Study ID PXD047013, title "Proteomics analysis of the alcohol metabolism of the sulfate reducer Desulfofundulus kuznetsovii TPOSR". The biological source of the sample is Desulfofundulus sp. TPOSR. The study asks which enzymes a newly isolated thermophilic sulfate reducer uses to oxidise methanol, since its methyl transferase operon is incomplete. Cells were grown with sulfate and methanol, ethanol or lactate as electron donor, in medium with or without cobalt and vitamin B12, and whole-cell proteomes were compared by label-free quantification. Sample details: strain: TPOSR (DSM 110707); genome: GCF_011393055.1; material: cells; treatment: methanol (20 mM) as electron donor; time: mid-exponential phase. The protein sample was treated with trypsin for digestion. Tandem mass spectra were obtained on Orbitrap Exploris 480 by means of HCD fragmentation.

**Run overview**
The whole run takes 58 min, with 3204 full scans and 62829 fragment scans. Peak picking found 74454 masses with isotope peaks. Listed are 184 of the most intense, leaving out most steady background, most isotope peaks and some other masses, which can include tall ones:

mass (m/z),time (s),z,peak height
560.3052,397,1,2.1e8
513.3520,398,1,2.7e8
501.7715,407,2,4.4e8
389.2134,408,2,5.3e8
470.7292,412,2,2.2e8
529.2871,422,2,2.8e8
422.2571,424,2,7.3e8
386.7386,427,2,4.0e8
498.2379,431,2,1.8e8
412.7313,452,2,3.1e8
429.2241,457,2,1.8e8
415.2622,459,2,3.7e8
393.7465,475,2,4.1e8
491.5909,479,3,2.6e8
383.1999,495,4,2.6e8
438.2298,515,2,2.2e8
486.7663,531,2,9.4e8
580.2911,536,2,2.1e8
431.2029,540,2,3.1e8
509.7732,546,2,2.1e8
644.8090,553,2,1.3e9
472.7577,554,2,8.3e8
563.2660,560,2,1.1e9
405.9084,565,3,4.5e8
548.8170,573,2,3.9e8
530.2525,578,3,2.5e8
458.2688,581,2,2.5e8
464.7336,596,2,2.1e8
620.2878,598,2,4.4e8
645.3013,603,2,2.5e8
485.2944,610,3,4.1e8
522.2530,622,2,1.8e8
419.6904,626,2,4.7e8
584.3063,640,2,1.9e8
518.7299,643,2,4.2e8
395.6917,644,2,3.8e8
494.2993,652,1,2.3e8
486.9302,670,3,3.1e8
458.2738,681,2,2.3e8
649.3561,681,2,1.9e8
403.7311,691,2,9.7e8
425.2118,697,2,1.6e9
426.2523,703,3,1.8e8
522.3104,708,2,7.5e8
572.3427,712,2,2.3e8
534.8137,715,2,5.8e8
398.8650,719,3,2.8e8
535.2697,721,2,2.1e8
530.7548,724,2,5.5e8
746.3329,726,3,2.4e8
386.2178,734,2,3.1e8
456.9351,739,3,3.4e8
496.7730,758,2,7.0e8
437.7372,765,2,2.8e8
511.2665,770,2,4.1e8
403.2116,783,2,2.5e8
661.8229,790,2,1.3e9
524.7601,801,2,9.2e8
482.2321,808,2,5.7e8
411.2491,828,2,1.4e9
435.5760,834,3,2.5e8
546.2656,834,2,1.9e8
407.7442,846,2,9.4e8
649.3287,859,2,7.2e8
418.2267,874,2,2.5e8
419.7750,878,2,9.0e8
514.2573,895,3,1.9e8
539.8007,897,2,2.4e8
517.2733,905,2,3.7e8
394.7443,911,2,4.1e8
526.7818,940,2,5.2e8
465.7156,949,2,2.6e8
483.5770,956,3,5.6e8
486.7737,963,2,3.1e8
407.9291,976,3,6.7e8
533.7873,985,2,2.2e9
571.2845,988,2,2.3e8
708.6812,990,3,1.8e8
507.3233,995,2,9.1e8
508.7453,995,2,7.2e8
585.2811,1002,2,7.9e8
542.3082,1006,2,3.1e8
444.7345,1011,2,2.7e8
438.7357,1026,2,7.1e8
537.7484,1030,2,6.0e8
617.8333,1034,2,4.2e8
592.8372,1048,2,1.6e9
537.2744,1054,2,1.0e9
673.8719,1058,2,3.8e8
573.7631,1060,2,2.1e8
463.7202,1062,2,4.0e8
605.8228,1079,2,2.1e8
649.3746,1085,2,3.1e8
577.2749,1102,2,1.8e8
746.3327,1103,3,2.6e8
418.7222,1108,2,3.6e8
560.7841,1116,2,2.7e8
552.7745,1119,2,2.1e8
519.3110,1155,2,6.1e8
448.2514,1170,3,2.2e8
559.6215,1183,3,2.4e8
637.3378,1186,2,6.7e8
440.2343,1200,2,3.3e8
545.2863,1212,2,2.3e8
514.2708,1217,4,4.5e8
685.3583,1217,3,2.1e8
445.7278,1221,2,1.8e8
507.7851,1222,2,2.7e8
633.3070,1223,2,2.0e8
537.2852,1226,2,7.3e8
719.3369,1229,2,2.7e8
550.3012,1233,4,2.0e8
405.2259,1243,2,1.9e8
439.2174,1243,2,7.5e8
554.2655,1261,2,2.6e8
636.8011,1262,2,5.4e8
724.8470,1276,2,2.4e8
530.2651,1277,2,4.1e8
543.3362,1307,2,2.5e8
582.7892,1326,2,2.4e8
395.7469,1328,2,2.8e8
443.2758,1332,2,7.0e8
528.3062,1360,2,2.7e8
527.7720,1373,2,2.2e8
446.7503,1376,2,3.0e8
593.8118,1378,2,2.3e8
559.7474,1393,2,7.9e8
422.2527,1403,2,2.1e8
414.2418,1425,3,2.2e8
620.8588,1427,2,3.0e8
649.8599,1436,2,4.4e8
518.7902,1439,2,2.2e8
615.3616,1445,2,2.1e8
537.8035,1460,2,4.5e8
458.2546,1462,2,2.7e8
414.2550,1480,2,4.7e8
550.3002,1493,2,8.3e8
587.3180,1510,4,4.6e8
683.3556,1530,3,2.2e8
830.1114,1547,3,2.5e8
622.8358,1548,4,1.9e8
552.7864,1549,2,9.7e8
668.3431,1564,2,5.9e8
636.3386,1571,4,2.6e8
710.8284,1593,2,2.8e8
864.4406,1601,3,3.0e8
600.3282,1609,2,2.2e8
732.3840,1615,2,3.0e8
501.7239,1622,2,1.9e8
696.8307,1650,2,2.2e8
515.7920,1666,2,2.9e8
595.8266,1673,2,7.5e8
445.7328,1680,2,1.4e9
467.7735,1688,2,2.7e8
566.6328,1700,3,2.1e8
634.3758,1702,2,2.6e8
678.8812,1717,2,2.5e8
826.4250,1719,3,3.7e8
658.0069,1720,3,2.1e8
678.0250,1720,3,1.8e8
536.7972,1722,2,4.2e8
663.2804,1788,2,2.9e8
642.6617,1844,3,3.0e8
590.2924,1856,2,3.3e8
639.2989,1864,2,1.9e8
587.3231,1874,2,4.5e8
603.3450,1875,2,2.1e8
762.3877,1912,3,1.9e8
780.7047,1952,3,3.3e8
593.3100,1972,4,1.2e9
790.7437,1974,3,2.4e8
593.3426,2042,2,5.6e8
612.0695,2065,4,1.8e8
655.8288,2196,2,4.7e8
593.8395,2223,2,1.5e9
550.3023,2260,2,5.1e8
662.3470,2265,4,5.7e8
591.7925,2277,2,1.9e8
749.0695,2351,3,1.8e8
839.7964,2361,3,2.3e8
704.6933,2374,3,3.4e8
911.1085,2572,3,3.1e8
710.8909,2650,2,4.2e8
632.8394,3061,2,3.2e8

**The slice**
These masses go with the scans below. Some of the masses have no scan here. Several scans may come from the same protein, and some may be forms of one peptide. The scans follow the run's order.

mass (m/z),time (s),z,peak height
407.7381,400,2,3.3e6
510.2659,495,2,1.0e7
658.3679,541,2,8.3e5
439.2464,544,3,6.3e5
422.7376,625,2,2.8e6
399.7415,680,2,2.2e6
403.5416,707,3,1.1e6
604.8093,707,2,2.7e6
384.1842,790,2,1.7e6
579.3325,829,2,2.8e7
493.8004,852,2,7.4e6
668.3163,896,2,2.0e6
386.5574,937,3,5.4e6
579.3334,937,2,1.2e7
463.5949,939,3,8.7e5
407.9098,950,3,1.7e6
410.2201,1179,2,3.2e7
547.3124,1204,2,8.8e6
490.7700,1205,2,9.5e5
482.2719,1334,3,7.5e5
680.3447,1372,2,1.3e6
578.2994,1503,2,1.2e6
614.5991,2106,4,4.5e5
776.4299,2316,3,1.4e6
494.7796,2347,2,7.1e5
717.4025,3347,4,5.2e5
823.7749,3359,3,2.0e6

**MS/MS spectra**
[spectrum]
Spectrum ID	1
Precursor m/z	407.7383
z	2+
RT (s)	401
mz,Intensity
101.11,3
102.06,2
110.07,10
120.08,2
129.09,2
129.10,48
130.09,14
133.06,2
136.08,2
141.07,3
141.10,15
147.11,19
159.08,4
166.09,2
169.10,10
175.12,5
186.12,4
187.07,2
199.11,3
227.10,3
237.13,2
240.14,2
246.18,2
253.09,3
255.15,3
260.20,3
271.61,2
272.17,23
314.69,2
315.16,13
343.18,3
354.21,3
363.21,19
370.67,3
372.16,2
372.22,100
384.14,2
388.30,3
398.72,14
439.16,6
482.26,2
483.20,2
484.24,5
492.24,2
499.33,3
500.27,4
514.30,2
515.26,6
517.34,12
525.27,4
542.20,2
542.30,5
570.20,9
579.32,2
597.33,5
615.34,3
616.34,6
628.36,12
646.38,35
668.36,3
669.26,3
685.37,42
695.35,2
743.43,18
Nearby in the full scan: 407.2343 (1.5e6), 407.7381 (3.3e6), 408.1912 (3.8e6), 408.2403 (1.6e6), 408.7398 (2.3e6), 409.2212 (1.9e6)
What each peak is: Imm-K 101.11, Imm-E 102.06, y(1)-18 129.10, y(1)-17 130.09, a(2) 141.10, y(1) 147.11, b(2) 169.10, int(PE-28) 199.11, int(PE) 227.10, y(2) 260.20, y(5)-18^2 314.69, y(6)-18^2 363.21, y(6)^2 372.22, y(3) 388.30, int(PEEK) 484.24, y(4)-18 499.33, int(EEKL) 500.27, y(4) 517.34, int(PEEKL) 597.33, y(5) 646.38, b(6) 668.36, y(6) 743.43
Top candidate: APEEKLK (secure)
From: S-layer homology domain-containing protein (SAMN02745219_02076, A0A1M6HQC9, Desulfofundulus thermosubterraneus)

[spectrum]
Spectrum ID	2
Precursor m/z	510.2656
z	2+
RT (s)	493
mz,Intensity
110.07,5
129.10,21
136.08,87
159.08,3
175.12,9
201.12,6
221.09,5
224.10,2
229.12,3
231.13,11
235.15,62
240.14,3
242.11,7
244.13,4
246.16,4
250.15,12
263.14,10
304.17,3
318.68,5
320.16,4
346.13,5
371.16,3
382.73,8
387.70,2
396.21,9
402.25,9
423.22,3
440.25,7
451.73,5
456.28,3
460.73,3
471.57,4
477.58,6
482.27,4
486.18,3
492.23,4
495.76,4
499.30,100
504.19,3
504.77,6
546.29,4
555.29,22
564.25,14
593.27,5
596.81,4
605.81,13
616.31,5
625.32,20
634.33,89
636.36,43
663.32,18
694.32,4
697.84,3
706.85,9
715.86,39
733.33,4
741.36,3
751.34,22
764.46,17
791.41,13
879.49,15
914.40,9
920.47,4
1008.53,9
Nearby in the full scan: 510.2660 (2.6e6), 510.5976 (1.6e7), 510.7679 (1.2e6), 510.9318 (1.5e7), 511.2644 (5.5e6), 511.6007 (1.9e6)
What each peak is: y(1) 175.12, a(2) 201.12, b(2) 229.12, y(2) 304.17, y(6)-17^2 387.70, y(6)^2 396.21, y(7)-18^2 451.73, b(4) 456.28, y(7)^2 460.73, y(4) 564.25, y(5) 663.32, y(6) 791.41, y(7) 920.47
Top candidate: VEKVMEER (probable)
From: Stage V sporulation protein T (spoVT, A0A6N7IPH8, Desulfofundulus thermobenzoicus)

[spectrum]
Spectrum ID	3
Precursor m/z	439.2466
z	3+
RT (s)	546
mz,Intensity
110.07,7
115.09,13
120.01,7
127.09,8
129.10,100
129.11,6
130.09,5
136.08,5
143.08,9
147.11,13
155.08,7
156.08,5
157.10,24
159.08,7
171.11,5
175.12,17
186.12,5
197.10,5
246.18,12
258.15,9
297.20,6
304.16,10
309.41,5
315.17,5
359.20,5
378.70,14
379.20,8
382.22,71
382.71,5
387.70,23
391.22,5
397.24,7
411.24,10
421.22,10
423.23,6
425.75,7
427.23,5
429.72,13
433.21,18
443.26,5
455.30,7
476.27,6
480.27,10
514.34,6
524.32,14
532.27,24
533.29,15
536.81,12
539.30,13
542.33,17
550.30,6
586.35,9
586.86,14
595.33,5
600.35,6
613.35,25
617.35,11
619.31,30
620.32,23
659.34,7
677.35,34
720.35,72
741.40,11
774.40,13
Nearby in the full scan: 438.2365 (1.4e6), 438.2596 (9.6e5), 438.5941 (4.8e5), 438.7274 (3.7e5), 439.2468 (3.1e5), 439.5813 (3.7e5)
What each peak is: y(1)-18 129.10, y(1)-17 130.09, y(1) 147.11, y(2) 246.18, y(5)-18^2 258.15, int(AVGS) 315.17, y(8)-18^2 378.70, y(8)^2 387.70, b(5) 455.30, y(4) 476.27, b(6)-18 524.32, y(5) 533.29, b(6) 542.33, y(6) 620.32, y(7)-18 659.34, y(7) 677.35, y(8) 774.40
Top candidate: KVAVGSPGSGTEVK (secure)
From: TAXI family TRAP transporter solute-binding subunit (GFC01_12870, A0A6N7IT73, Desulfofundulus thermobenzoicus)

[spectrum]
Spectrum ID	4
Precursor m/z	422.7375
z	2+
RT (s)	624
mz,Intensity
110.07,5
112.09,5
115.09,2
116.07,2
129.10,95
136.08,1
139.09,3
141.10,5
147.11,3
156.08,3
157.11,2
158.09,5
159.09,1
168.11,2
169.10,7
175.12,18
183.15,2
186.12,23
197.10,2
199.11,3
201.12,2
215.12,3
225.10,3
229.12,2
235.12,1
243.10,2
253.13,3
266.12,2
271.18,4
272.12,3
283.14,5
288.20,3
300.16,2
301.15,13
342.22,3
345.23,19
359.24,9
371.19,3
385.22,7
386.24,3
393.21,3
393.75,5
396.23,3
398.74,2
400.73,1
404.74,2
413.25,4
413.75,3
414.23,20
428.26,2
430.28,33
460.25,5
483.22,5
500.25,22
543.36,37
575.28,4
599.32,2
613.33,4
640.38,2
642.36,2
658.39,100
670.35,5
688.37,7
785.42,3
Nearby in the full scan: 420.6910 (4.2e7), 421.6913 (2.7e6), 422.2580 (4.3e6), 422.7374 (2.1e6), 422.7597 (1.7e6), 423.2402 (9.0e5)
What each peak is: Imm-R-17 112.09, y(1)-18 157.11, y(1)-17 158.09, y(1) 175.12, y(2)-17 215.12, y(3) 345.23, b(3) 385.22, precursor-17^2 414.23, y(4) 460.25, b(4)-17 483.22, b(4) 500.25, y(5) 575.28, a(6) 642.36, b(6) 670.35, y(6) 688.37
Top candidate: RIDDLGR (secure)
From: Stage V sporulation protein T (spoVT, A0A6N7IPH8, Desulfofundulus thermobenzoicus)

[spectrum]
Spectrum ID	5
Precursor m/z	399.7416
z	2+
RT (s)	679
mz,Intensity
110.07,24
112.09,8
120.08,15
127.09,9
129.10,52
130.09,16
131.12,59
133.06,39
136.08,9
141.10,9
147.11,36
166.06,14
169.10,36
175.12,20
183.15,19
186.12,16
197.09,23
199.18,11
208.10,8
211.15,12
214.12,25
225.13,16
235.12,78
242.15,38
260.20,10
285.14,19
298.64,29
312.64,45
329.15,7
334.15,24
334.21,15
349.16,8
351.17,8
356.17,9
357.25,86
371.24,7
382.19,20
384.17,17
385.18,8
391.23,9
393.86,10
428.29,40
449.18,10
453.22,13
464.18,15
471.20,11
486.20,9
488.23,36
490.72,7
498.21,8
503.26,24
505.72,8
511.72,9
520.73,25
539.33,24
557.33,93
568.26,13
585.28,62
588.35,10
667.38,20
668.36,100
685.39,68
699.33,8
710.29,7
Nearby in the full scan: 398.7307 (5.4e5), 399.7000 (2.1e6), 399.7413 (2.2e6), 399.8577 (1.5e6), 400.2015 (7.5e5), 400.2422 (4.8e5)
What each peak is: y(1)-18 129.10, y(1)-17 130.09, y(1) 147.11, b(2)-17 225.13, b(2) 242.15, y(2) 260.20, int(QEA) 329.15, y(3) 357.25, precursor-17^2 391.23, y(4) 428.29, y(5)-18 539.33, y(5) 557.33, y(6)-18 667.38, y(6)-17 668.36, y(6) 685.39
Top candidate: LQEAPIK (secure)
From: Ribose-phosphate pyrophosphokinase (prs, A0A1M6CUL5, Desulfofundulus thermosubterraneus)

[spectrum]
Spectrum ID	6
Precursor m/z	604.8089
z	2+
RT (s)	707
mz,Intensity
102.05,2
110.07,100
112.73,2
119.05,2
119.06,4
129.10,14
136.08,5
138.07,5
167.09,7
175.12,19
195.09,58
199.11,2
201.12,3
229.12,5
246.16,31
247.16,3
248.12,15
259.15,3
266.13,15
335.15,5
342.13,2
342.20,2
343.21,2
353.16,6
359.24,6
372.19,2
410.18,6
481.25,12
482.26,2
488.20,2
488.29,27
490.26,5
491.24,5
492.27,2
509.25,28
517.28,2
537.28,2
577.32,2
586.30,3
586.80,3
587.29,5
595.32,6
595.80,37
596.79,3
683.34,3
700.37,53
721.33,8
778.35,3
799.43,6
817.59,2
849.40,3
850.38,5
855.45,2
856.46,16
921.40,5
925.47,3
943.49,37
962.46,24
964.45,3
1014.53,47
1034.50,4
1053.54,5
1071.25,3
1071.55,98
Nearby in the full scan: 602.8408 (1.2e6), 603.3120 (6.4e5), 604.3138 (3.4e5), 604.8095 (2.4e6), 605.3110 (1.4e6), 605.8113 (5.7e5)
What each peak is: Imm-E 102.05, Imm-H 110.07, a(2) 167.09, y(1) 175.12, b(2) 195.09, b(3)-18 248.12, b(3) 266.13, b(4)-18 335.15, int(PDE) 342.13, b(4) 353.16, y(3) 359.24, b(5) 410.18, a(6) 481.25, y(4) 488.29, b(6)-18 491.24, b(6) 509.25, precursor-18^2 595.80, y(6)-17 683.34, y(6) 700.37, b(8) 721.33, y(7) 799.43, b(9) 850.38, y(8) 856.46, b(10) 921.40, y(9) 943.49, y(10) 1014.53, b(11) 1034.50, y(11)-18 1053.54, y(11) 1071.55
Top candidate: HGASGVPDEAIR (secure)
From: Fructose-bisphosphate aldolase, class II (SAMN02745219_02846, A0A1M6KCB1, Desulfofundulus thermosubterraneus)

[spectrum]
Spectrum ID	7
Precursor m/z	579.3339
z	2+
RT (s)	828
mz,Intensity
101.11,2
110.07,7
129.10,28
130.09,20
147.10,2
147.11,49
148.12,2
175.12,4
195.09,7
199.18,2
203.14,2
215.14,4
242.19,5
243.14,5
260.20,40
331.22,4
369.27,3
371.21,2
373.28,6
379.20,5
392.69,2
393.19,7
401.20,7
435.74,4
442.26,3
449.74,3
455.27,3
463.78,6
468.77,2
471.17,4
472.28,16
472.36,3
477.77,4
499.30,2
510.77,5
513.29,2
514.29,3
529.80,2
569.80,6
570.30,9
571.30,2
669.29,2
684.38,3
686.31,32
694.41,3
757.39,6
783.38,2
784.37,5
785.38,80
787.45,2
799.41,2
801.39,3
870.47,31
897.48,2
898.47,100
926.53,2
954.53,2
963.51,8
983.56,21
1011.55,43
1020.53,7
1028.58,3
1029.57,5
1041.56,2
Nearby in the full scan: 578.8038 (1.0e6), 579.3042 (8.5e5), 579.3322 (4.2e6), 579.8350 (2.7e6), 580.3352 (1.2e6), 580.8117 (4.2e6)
What each peak is: Imm-K 101.11, y(1)-18 129.10, y(1)-17 130.09, y(1) 147.11, y(1) 13C 148.12, y(2)-18 242.19, y(2) 260.20, b(3) 371.21, y(3) 373.28, b(7)^2 393.19, b(8)^2 449.74, y(8)-17^2 463.78, y(8)^2 472.28, y(4) 472.36, y(9)^2 529.80, b(6)-17 669.29, b(6) 686.31, a(7) 757.39, b(7) 785.38, y(7) 787.45, a(8) 870.47, b(8) 898.47, y(8)-17 926.53, a(9) 983.56, b(9) 1011.55, y(9)-17 1041.56
Top candidate: VDREGEVILK (secure)
From: Stage V sporulation protein T (spoVT, A0A6N7IPH8, Desulfofundulus thermobenzoicus)

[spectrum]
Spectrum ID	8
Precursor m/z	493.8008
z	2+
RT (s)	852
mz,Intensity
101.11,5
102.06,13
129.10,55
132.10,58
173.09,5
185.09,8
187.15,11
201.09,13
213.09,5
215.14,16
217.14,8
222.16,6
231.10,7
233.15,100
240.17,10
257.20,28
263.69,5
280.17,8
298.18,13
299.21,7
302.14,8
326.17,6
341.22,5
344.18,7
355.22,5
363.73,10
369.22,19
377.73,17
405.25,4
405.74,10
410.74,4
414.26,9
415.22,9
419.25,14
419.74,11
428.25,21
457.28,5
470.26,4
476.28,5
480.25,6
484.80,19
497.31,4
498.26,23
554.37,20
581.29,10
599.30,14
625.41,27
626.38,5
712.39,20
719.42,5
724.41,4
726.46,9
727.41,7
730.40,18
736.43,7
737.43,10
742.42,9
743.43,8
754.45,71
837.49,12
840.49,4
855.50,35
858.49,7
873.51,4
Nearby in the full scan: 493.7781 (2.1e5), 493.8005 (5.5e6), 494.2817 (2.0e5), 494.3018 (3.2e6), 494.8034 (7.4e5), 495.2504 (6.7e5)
What each peak is: a(1) 101.11, Imm-E 102.06, y(1) 132.10, int(AE-28) 173.09, int(PS) 185.09, int(AE) 201.09, int(ET-18) 213.09, y(2)-18 215.14, int(ET) 231.10, y(2) 233.15, b(2)-17 240.17, b(2) 257.20, int(PSI-18) 280.17, int(PSI) 298.18, int(AET) 302.14, y(3)-18 344.18, b(7)-17^2 369.22, b(7)^2 377.73, y(4)-18 415.22, b(8)-18^2 419.25, b(8)-17^2 419.74, b(8)^2 428.25, precursor-18^2 484.80, int(PSIAE) 498.26, b(5) 554.37, int(PSIAET) 599.30, b(6) 625.41, y(7)-18 712.39, a(7) 726.46, y(7) 730.40, b(7)-18 736.43, b(7)-17 737.43, b(7) 754.45, b(8)-18 837.49, y(8)-18 840.49, b(8) 855.50, y(8) 858.49
Top candidate: KKPSIAETL (secure)
From: MoxR-like ATPase (SAMN02745219_02810, A0A1M6K7R0, Desulfofundulus thermosubterraneus)

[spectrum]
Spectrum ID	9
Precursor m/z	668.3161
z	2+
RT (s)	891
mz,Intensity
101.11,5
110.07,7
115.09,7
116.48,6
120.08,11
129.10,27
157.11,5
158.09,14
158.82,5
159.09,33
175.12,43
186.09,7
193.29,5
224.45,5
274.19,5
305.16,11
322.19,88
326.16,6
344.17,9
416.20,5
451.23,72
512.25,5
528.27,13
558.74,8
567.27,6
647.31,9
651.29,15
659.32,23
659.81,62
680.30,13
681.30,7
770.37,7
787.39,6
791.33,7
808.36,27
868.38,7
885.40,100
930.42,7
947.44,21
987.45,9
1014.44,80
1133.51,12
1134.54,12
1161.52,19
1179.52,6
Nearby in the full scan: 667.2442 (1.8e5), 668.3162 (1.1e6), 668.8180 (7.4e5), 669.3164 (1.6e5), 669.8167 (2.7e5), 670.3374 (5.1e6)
What each peak is: Imm-F 120.08, y(1)-18 157.11, a(3) 158.09, Imm-W 159.09, y(1) 175.12, b(3) 186.09, y(2)-17 305.16, y(2) 322.19, y(3) 451.23, b(5) 528.27, y(8)-17^2 567.27, precursor-18^2 659.32, precursor-17^2 659.81, y(5) 680.30, b(7) 770.37, y(6)-17 791.33, y(6) 808.36, b(8)-17 868.38, b(8) 885.40, y(7)-17 947.44, b(9) 1014.44, y(8)-17 1133.51, b(10) 1161.52
Top candidate: GGAWRQNDEFR (secure)
From: Formylmethanofuran dehydrogenase, subunit E (SAMN02745219_02682, A0A1M6JRN0, Desulfofundulus thermosubterraneus)

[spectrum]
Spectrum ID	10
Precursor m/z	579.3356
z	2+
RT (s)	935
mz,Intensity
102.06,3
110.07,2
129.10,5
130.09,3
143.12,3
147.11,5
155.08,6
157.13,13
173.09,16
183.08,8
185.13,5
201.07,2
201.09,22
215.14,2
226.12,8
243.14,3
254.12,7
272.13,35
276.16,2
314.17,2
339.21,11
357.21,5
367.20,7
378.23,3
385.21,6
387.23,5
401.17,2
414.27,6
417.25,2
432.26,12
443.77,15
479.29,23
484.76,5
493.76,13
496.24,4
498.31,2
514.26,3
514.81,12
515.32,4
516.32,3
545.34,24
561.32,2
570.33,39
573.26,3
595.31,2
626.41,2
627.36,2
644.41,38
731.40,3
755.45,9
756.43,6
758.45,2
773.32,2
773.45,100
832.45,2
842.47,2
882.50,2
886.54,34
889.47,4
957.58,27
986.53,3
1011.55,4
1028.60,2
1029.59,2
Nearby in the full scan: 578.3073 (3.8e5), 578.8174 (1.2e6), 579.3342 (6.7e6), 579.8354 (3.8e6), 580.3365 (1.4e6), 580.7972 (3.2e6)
What each peak is: a(1) 102.06, y(1)-18 129.10, y(1)-17 130.09, y(1) 147.11, int(AI-28) 157.13, a(2) 173.09, b(2)-18 183.08, int(AI) 185.13, b(2) 201.09, int(IE-28) 215.14, int(IE) 243.14, b(3)-18 254.12, b(3) 272.13, y(2) 276.16, int(AIE) 314.17, a(4) 357.21, b(4)-18 367.20, y(6)-18^2 378.23, b(4) 385.21, y(6)^2 387.23, y(3) 432.26, y(7)^2 443.77, y(8)^2 479.29, b(5)-18 496.24, int(EVIR) 498.31, y(9)^2 514.81, y(4) 545.34, precursor-18^2 570.33, b(6)-18 595.31, y(5)-18 626.41, y(5) 644.41, y(6)-18 755.45, y(6)-17 756.43, y(6) 773.45, b(8) 882.50, y(7) 886.54, y(8) 957.58, b(9) 1011.55
Top candidate: EAAIEVIREK (secure)
From: Fructose-bisphosphate aldolase, class II (SAMN02745219_02846, A0A1M6KCB1, Desulfofundulus thermosubterraneus)

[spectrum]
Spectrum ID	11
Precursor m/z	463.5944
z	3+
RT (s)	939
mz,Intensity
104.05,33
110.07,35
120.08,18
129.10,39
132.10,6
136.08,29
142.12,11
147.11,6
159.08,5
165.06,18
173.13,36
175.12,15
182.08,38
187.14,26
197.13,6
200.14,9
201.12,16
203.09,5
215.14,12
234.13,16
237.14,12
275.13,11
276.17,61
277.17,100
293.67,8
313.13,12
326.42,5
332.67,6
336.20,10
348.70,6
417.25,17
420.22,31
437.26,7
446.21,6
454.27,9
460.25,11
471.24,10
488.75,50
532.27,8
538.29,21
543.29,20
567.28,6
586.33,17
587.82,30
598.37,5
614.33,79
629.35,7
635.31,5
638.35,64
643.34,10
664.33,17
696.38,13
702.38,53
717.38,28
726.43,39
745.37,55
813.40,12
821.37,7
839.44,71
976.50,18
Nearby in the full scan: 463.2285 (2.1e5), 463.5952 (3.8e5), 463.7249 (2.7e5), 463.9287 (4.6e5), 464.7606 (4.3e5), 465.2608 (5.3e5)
What each peak is: Imm-H 110.07, y(1) 175.12, a(2) 187.14, b(2)-18 197.13, b(2) 215.14, int(VVH) 336.20, y(3) 417.25, y(7)^2 420.22, int(TVVH) 437.26, y(8)^2 488.75, y(4) 532.27, y(9)^2 538.29, y(10)^2 587.82, y(11)-18^2 629.35, y(11)^2 638.35, y(6) 702.38, y(7) 839.44, y(8) 976.50
Top candidate: ITVVHHGIDLER (secure)
From: Glycosyltransferase involved in cell wall bisynthesis (SAMN02745219_02886, A0A1M6KH69, Desulfofundulus thermosubterraneus)

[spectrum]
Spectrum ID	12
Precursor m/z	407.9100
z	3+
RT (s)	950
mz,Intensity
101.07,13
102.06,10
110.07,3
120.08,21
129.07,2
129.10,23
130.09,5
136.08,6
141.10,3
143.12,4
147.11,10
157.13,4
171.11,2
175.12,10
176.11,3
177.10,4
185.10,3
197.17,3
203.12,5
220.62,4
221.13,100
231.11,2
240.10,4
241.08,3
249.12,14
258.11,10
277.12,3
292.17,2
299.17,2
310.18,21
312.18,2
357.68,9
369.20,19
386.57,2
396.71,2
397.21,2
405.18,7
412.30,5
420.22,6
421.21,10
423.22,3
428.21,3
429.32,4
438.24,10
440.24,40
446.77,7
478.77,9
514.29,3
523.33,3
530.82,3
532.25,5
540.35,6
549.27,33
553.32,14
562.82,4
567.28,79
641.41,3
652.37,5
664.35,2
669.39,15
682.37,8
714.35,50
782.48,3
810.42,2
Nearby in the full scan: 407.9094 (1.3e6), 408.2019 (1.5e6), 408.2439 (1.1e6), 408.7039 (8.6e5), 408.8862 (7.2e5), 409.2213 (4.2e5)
What each peak is: Imm-Q 101.07, Imm-E 102.06, Imm-H 110.07, b(3)-18^2 141.10, y(1) 175.12, y(3)^2 185.10, y(4)^2 220.62, int(GLQ) 299.17, y(2) 312.18, y(3) 369.20, y(7)-18^2 396.71, y(7)-18^2 13C 397.21, b(4) 412.30, y(4)-17 423.22, int(GLQE) 428.21, y(4) 440.24, b(9)-18^2 446.77, b(5)-17 523.33, b(5) 540.35, y(5) 553.32, b(6)-17 652.37, y(6)-18 664.35, b(6) 669.39, y(6) 682.37, b(7) 782.48, y(7) 810.42
Top candidate: KIGLQELAGHR (secure)
From: Formylmethanofuran dehydrogenase, subunit E (SAMN02745219_02682, A0A1M6JRN0, Desulfofundulus thermosubterraneus)

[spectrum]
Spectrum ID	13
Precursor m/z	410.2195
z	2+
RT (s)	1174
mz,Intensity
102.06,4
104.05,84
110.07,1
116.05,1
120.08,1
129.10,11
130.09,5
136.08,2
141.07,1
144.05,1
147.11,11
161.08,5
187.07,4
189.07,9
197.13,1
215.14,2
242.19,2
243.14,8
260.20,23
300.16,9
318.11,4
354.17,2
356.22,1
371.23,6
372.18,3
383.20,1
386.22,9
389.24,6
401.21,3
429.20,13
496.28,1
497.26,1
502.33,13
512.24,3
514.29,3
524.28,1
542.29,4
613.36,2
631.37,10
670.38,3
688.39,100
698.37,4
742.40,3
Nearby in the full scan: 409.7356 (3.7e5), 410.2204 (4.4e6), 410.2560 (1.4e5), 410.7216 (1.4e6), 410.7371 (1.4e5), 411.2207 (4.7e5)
What each peak is: Imm-E 102.06, Imm-M 104.05, y(1)-18 129.10, y(1)-17 130.09, y(1) 147.11, a(2) 161.08, int(GE) 187.07, b(2) 189.07, int(EL-28) 215.14, y(2)-18 242.19, int(EL) 243.14, y(2) 260.20, int(GEL) 300.16, b(3) 318.11, int(ELE-18) 354.17, int(LEL) 356.22, y(3)-18 371.23, int(ELE) 372.18, y(3) 389.24, int(GELE) 429.20, y(4) 502.33, y(5)-18 613.36, y(5) 631.37, y(6)-18 670.38, y(6) 688.39
Top candidate: MGELELK (secure)
From: Stage V sporulation protein T (spoVT, A0A6N7IPH8, Desulfofundulus thermobenzoicus)

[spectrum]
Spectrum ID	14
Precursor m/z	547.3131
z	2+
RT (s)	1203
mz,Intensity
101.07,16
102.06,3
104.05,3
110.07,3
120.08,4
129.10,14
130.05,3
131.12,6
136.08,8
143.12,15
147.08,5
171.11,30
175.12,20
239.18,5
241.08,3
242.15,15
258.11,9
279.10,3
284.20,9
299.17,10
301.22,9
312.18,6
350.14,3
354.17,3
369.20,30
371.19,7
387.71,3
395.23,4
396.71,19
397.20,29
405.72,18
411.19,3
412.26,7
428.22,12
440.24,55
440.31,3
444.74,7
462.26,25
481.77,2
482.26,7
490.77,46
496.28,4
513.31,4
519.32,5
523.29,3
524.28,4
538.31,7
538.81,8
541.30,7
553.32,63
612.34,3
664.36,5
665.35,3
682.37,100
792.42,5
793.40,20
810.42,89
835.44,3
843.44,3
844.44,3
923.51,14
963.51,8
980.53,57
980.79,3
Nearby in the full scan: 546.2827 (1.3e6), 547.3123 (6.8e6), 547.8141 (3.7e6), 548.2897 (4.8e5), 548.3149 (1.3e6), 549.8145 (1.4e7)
Against scan 12, this peptide measures about 128.10 Da lighter. Shared peaks include scan 12's y(1), y(2), y(3), y(4), y(5), y(6) and y(7). Moved by the same mass: that scan's b(4) to 284.20 (b(3) here), b(5) to 412.26 (b(4) here), b(6) to 541.30 (b(5) here).
What each peak is: Imm-Q 101.07, Imm-E 102.06, Imm-H 110.07, a(2) 143.12, b(2) 171.11, y(1) 175.12, int(LQ) 242.15, int(QE) 258.11, b(3) 284.20, int(GLQ) 299.17, y(2) 312.18, y(3) 369.20, int(LQE) 371.19, b(4)-17 395.23, y(7)-18^2 396.71, y(7)-17^2 397.20, y(7)^2 405.72, b(4) 412.26, int(GLQE) 428.22, y(4) 440.24, y(8)^2 462.26, y(9)-18^2 481.77, y(9)-17^2 482.26, y(9)^2 490.77, a(5) 513.31, b(5)-18 523.29, b(5)-17 524.28, precursor-18^2 538.31, precursor-18^2 13C 538.81, b(5) 541.30, y(5) 553.32, y(6)-18 664.36, y(6) 682.37, y(7)-17 793.40, y(7) 810.42, y(8) 923.51, y(9)-17 963.51, y(9) 980.53
Top candidate: IGLQELAGHR (secure)
From: Formylmethanofuran dehydrogenase, subunit E (SAMN02745219_02682, A0A1M6JRN0, Desulfofundulus thermosubterraneus)

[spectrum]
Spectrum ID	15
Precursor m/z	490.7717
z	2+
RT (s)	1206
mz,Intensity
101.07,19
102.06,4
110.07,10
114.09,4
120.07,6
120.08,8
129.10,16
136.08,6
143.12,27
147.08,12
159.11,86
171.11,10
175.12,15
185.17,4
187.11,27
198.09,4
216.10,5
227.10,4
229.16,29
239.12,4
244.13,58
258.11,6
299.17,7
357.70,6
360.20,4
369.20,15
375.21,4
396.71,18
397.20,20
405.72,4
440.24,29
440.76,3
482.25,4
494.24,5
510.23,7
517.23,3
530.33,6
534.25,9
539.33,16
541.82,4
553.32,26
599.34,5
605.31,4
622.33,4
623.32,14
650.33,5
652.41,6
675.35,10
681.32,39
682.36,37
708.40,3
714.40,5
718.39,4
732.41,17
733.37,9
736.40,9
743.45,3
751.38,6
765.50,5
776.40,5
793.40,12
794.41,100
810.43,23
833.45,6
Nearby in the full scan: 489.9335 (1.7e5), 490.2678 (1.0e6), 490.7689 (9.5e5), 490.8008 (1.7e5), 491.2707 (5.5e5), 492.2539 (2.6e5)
Relative to scan 14, this peptide measures about 113.08 Da lighter. The two peak together, so the shorter may have broken off the longer in the ion source. Recurring here: that scan's y(1), y(3), y(4), y(5), y(6), y(7) and y(7)^2. Shifted by that mass: that scan's b(3) to 171.11 (b(2) here), b(4) to 299.17 (b(3) here).
What each peak is: Imm-Q 101.07, Imm-E 102.06, Imm-H 110.07, a(2) 143.12, b(2) 171.11, y(1) 175.12, b(3) 299.17, y(3) 369.20, y(7)-18^2 396.71, y(7)-17^2 397.20, y(7)^2 405.72, y(4) 440.24, y(5) 553.32, y(6) 682.36, y(7)-17 793.40, y(7) 810.43
Top candidate: GLQELAGHR (secure)
From: Formylmethanofuran dehydrogenase, subunit E (SAMN02745219_02682, A0A1M6JRN0, Desulfofundulus thermosubterraneus)

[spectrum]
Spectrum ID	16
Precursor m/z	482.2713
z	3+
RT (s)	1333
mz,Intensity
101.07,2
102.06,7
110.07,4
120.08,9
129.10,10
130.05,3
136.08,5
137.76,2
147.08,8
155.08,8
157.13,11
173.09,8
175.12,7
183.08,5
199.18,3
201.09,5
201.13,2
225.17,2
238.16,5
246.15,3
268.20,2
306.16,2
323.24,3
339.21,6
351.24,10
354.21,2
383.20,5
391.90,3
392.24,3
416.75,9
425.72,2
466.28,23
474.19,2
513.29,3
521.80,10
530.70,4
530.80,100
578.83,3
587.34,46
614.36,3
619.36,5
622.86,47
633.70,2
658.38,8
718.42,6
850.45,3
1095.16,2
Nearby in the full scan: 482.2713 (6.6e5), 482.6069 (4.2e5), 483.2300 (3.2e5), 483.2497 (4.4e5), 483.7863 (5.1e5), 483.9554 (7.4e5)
Relative to scan 10, this peptide measures about 287.14 Da heavier. Recurring here: that scan's b(2). Shifted by that mass, divided by the ion's charge: that scan's y(6)^2 to 530.80 (y(8)^2 here), y(7)^2 to 587.34 (y(9)^2 here), y(8)^2 to 622.86 (y(10)^2 here), y(9)^2 to 658.38 (y(11)^2 here).
What each peak is: a(1) 102.06, a(2) 173.09, y(1) 175.12, b(2)-18 183.08, b(2) 201.09, y(2) 306.16, y(9)^3 391.90, y(9)^3 13C 392.24, y(6)^2 416.75, y(7)^2 466.28, y(8)-18^2 521.80, y(8)^2 530.80, y(9)-17^2 578.83, y(9)^2 587.34, y(10)-17^2 614.36, y(10)^2 622.86, y(11)^2 658.38
Top candidate: EAAIEVIREKMR (secure)
From: Fructose-bisphosphate aldolase, class II (SAMN02745219_02846, A0A1M6KCB1, Desulfofundulus thermosubterraneus)

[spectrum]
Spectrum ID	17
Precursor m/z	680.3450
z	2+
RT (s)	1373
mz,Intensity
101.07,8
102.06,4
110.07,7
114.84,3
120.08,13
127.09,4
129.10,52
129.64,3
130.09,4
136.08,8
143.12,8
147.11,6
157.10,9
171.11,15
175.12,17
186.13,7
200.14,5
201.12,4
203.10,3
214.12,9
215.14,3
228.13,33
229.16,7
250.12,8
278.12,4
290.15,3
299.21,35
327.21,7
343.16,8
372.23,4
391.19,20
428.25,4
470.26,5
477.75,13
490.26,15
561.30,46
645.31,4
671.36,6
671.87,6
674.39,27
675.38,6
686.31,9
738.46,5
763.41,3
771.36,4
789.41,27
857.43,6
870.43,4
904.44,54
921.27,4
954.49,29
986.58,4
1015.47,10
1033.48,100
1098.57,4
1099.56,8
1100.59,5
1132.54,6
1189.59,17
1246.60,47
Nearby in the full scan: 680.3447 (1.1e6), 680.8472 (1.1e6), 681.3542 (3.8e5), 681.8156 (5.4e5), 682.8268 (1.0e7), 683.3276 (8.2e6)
What each peak is: Imm-E 102.06, int(GV-28) 129.10, a(2) 143.12, int(GV) 157.10, b(2) 171.11, y(1) 175.12, a(3) 200.14, int(VT) 201.12, int(GGV) 214.12, b(3) 228.13, y(2) 290.15, a(4) 299.21, b(4) 327.21, int(GGVE) 343.16, y(3) 391.19, y(4) 490.26, y(5) 561.30, y(6) 674.39, b(7) 686.31, y(7) 789.41, b(9) 870.43, y(8) 904.44, y(9)-18 1015.47, y(9) 1033.48, y(10) 1132.54, y(11) 1189.59, y(12) 1246.60
Top candidate: IGGVEDDIAVTDR (secure)
From: Fructose-bisphosphate aldolase, class II (SAMN02745219_02846, A0A1M6KCB1, Desulfofundulus thermosubterraneus)

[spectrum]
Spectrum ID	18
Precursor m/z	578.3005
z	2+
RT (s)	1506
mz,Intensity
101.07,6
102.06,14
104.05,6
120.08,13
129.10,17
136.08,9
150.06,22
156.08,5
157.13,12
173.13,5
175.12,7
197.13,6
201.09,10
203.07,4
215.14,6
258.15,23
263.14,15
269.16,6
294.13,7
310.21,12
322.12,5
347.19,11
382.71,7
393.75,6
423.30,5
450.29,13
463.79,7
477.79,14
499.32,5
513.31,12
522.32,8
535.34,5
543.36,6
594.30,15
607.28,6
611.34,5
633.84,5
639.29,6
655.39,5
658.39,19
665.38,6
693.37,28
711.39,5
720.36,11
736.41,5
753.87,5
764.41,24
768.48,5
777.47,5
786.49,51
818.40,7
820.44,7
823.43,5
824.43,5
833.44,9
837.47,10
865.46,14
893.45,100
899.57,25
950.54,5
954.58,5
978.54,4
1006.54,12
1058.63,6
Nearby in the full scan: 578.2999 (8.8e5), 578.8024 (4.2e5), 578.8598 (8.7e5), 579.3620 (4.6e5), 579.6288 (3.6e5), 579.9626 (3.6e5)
What each peak is: Imm-E 102.06, Imm-M 104.05, y(1) 150.06, y(2) 263.14, b(6)^2 347.19, b(7)^2 382.71, b(5) 594.30, a(6) 665.38, b(6) 693.37, b(7) 764.41, a(8) 865.46, b(8) 893.45, a(9) 978.54, b(9) 1006.54
Top candidate: RPEPNVAEIM (secure)
From: Ribose-phosphate pyrophosphokinase (prs, A0A1M6CUL5, Desulfofundulus thermosubterraneus)

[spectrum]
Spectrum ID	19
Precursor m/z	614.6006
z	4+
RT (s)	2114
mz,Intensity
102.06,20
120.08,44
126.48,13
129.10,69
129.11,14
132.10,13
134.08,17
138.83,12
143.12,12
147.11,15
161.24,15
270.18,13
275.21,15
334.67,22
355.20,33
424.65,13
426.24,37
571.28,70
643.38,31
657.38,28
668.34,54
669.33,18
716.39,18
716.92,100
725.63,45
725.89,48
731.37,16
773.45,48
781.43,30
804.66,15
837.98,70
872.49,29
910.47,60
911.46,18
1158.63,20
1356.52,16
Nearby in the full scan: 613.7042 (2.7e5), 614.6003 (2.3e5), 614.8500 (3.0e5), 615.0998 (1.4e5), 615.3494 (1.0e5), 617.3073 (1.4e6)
What each peak is: Imm-E 102.06, Imm-F 120.08, y(1)-18 129.10, Imm-R 129.11, y(1) 147.11, y(2) 275.21, b(6)^2 334.67, b(5) 571.28, y(11)^2 643.38, b(6) 668.34, y(12)^2 716.92, y(13)^2 773.45, b(7) 781.43, y(14)^2 837.98, b(8) 910.47
Top candidate: IREGDPLEIFVDREGEVILKK (probable)
From: Stage V sporulation protein T (spoVT, A0A6N7IPH8, Desulfofundulus thermobenzoicus)

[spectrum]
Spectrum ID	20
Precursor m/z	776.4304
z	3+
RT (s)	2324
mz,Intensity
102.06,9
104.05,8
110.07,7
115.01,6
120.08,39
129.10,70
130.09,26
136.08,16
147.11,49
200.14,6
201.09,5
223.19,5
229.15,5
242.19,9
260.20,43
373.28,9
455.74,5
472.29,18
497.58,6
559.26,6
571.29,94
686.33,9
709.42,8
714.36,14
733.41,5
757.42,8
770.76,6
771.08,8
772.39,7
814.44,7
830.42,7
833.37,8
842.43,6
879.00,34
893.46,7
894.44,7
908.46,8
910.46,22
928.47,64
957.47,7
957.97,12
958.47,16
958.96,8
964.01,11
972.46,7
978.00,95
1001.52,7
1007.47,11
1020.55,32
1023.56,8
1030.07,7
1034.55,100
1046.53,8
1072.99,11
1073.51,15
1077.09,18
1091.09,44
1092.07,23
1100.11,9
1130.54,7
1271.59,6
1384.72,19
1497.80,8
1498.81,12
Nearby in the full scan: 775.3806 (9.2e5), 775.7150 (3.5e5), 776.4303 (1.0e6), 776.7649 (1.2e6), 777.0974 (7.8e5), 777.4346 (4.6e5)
Compared with scan 19, the neutral mass is about 128.10 Da lighter. The peaks in common include scan 19's b(5), b(8) and y(1). Shifted by that mass, divided by the ion's charge: scan 19's y(13)^2 to 709.42 (y(12)^2 here).
What each peak is: Imm-E 102.06, Imm-F 120.08, y(1)-18 129.10, y(1)-17 130.09, y(1) 147.11, y(2)-18 242.19, y(2) 260.20, y(3) 373.28, b(8)^2 455.74, y(8)^2 472.29, b(5) 571.29, y(12)^2 709.42, precursor-17^3 770.76, y(15)^2 879.00, b(8) 910.46, b(16)^2 928.47, b(17)^2 978.00, y(18)-18^2 1020.55, b(9) 1023.56, b(18)^2 1034.55, b(19)^2 1091.09, b(12) 1384.72
Top candidate: IREGDPLEIFVDREGEVILK (probable)
From: Stage V sporulation protein T (spoVT, A0A6N7IPH8, Desulfofundulus thermobenzoicus)

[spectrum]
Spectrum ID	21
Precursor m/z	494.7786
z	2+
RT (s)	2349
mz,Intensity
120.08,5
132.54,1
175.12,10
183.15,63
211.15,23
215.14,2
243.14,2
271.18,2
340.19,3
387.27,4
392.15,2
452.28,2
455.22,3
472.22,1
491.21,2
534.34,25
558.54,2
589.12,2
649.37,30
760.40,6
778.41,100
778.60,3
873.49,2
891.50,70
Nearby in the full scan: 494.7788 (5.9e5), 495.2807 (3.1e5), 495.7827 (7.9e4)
What each peak is: Imm-F 120.08, y(1) 175.12, a(2) 183.15, b(2) 211.15, int(LE-28) 215.14, int(LE) 243.14, b(3) 340.19, y(5) 649.37, y(6)-18 760.40, y(6) 778.41, y(7)-18 873.49, y(7) 891.50
Top candidate: PLEIFVDR (secure)
From: Stage V sporulation protein T (spoVT, A0A6N7IPH8, Desulfofundulus thermobenzoicus)

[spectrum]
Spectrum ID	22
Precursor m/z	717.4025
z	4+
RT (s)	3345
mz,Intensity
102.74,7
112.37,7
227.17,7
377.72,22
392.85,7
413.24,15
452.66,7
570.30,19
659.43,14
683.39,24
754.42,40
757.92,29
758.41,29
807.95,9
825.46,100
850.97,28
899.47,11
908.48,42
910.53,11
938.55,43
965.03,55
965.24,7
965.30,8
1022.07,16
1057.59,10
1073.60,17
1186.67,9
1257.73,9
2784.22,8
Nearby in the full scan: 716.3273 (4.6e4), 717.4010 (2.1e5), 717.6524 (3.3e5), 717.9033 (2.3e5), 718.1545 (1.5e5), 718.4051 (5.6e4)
What each peak is: b(7)^2 377.72, b(8)^2 413.24, b(5) 570.30, y(6) 659.43, b(6) 683.39, b(7) 754.42, y(14)^2 757.92, b(8) 825.46, y(16)^2 850.97, y(17)-18^2 899.47, y(17)^2 908.48, b(9) 938.55, y(18)^2 965.03, y(10) 1073.60, y(12) 1257.73
Top candidate: RVQGELAAILDSVQEAIEVADSRGVIK (probable)
From: PAS domain S-box-containing protein (SAMN02745219_00425, A0A1M6BKA0, Desulfofundulus thermosubterraneus)

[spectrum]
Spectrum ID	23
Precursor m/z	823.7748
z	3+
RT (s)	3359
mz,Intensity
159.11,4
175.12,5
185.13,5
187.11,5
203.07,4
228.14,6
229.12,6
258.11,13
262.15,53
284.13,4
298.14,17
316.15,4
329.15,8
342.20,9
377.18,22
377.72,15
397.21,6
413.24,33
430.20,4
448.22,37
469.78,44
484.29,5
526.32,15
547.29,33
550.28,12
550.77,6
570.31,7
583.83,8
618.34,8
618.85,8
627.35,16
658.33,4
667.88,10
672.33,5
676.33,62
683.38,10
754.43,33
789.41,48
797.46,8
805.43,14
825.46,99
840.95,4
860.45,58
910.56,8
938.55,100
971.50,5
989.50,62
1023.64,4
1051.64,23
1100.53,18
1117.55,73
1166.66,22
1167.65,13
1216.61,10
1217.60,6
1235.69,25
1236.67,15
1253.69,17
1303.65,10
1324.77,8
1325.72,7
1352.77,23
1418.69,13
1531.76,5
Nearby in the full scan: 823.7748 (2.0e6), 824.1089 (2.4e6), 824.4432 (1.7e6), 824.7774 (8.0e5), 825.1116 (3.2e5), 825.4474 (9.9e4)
Relative to scan 22, the neutral mass is about 397.28 Da lighter. Shared peaks include scan 22's b(5), b(6), b(7), b(7)^2, b(8), b(8)^2 and b(9). Moved by the same mass: that scan's y(6) to 262.15 (y(2) here), y(10) to 676.33 (y(6) here), y(12) to 860.45 (y(8) here).
What each peak is: int(SV-28) 159.11, y(1) 175.12, int(LA) 185.13, int(SV) 187.11, int(DS) 203.07, int(VQ) 228.14, int(LD) 229.12, int(QE) 258.11, y(2) 262.15, int(LDS-18) 298.14, int(LDS) 316.15, int(QEA) 329.15, int(ILD) 342.20, y(3) 377.18, b(7)^2 377.72, b(8)^2 413.24, int(DSVQ) 430.20, y(4) 448.22, b(9)^2 469.78, b(10)^2 526.32, y(5) 547.29, y(10)-18^2 550.28, y(10)-17^2 550.77, b(5) 570.31, b(11)^2 583.83, b(12)-18^2 618.34, b(12)-18^2 13C 618.85, b(12)^2 627.35, b(13)-18^2 667.88, y(6) 676.33, b(6) 683.38, b(7) 754.43, y(7) 789.41, b(15)^2 805.43, b(8) 825.46, y(8) 860.45, a(9) 910.56, b(9) 938.55, y(9) 989.50, a(10) 1023.64, b(10) 1051.64, y(10)-17 1100.53, y(10) 1117.55, b(11) 1166.66, y(11) 1216.61, b(12)-18 1235.69, b(12)-17 1236.67, b(12) 1253.69, y(12) 1303.65, a(13) 1324.77, b(13) 1352.77, y(13) 1418.69, y(14) 1531.76
Top candidate: RVQGELAAILDSVQEAIEVADSR (secure)
From: PAS domain S-box-containing protein (SAMN02745219_00425, A0A1M6BKA0, Desulfofundulus thermosubterraneus)

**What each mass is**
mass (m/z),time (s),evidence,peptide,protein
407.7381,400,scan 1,APEEKLK,S-layer homology domain-containing protein (A0A1M6HQC9)
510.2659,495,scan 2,VEKVMEER,spoVT
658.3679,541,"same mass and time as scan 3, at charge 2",KVAVGSPGSGTEVK,TAXI family TRAP transporter solute-binding subunit (A0A6N7IT73)
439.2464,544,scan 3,KVAVGSPGSGTEVK,TAXI family TRAP transporter solute-binding subunit (A0A6N7IT73)
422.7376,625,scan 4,RIDDLGR,spoVT
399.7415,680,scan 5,LQEAPIK,prs
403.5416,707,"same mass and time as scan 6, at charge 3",HGASGVPDEAIR,"Fructose-bisphosphate aldolase, class II (A0A1M6KCB1)"
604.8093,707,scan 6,HGASGVPDEAIR,"Fructose-bisphosphate aldolase, class II (A0A1M6KCB1)"
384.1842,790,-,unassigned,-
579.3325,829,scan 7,VDREGEVILK,spoVT
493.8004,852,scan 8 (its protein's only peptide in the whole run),KKPSIAETL,MoxR-like ATPase (A0A1M6K7R0) (rests on one peptide)
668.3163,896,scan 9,GGAWRQNDEFR,"Formylmethanofuran dehydrogenase, subunit E (A0A1M6JRN0)"
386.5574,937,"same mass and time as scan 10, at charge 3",EAAIEVIREK,"Fructose-bisphosphate aldolase, class II (A0A1M6KCB1)"
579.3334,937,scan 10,EAAIEVIREK,"Fructose-bisphosphate aldolase, class II (A0A1M6KCB1)"
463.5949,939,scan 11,ITVVHHGIDLER,Glycosyltransferase involved in cell wall bisynthesis (A0A1M6KH69)
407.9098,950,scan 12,KIGLQELAGHR,"Formylmethanofuran dehydrogenase, subunit E (A0A1M6JRN0)"
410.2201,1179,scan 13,MGELELK,spoVT
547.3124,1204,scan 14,IGLQELAGHR,"Formylmethanofuran dehydrogenase, subunit E (A0A1M6JRN0)"
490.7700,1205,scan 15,GLQELAGHR,"Formylmethanofuran dehydrogenase, subunit E (A0A1M6JRN0)"
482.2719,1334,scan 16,EAAIEVIREKMR,"Fructose-bisphosphate aldolase, class II (A0A1M6KCB1)"
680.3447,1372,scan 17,IGGVEDDIAVTDR,"Fructose-bisphosphate aldolase, class II (A0A1M6KCB1)"
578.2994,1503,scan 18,RPEPNVAEIM,prs
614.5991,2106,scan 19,IREGDPLEIFVDREGEVILKK,spoVT
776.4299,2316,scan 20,IREGDPLEIFVDREGEVILK,spoVT
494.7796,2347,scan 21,PLEIFVDR,spoVT
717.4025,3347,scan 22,RVQGELAAILDSVQEAIEVADSRGVIK,PAS domain S-box-containing protein (A0A1M6BKA0)
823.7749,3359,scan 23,RVQGELAAILDSVQEAIEVADSR,PAS domain S-box-containing protein (A0A1M6BKA0)

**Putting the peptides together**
- Scans 2, 4, 7, 13, 19, 20 and 21: 7 peptides of Stage V sporulation protein T (spoVT, A0A6N7IPH8, Desulfofundulus thermobenzoicus). These scans cover residues 9-15, 28-48, 102-109 and 165-171 of its 186 residues.
- Scans 5 and 18: 2 peptides of Ribose-phosphate pyrophosphokinase (prs, A0A1M6CUL5, Desulfofundulus thermosubterraneus). These scans cover residues 218-227 and 283-289 of its 335 residues.
- Scans 6, 10, 16 and 17: 4 peptides of Fructose-bisphosphate aldolase, class II (SAMN02745219_02846, A0A1M6KCB1, Desulfofundulus thermosubterraneus). These scans cover residues 138-150, 208-219 and 265-276 of its 286 residues.
- Scans 9, 12, 14 and 15: 4 peptides of Formylmethanofuran dehydrogenase, subunit E (SAMN02745219_02682, A0A1M6JRN0, Desulfofundulus thermosubterraneus). These scans cover residues 30-40 and 100-110 of its 202 residues.
- Scans 22 and 23: 2 peptides of PAS domain S-box-containing protein (SAMN02745219_00425, A0A1M6BKA0, Desulfofundulus thermosubterraneus). These scans cover residues 116-142 of its 568 residues.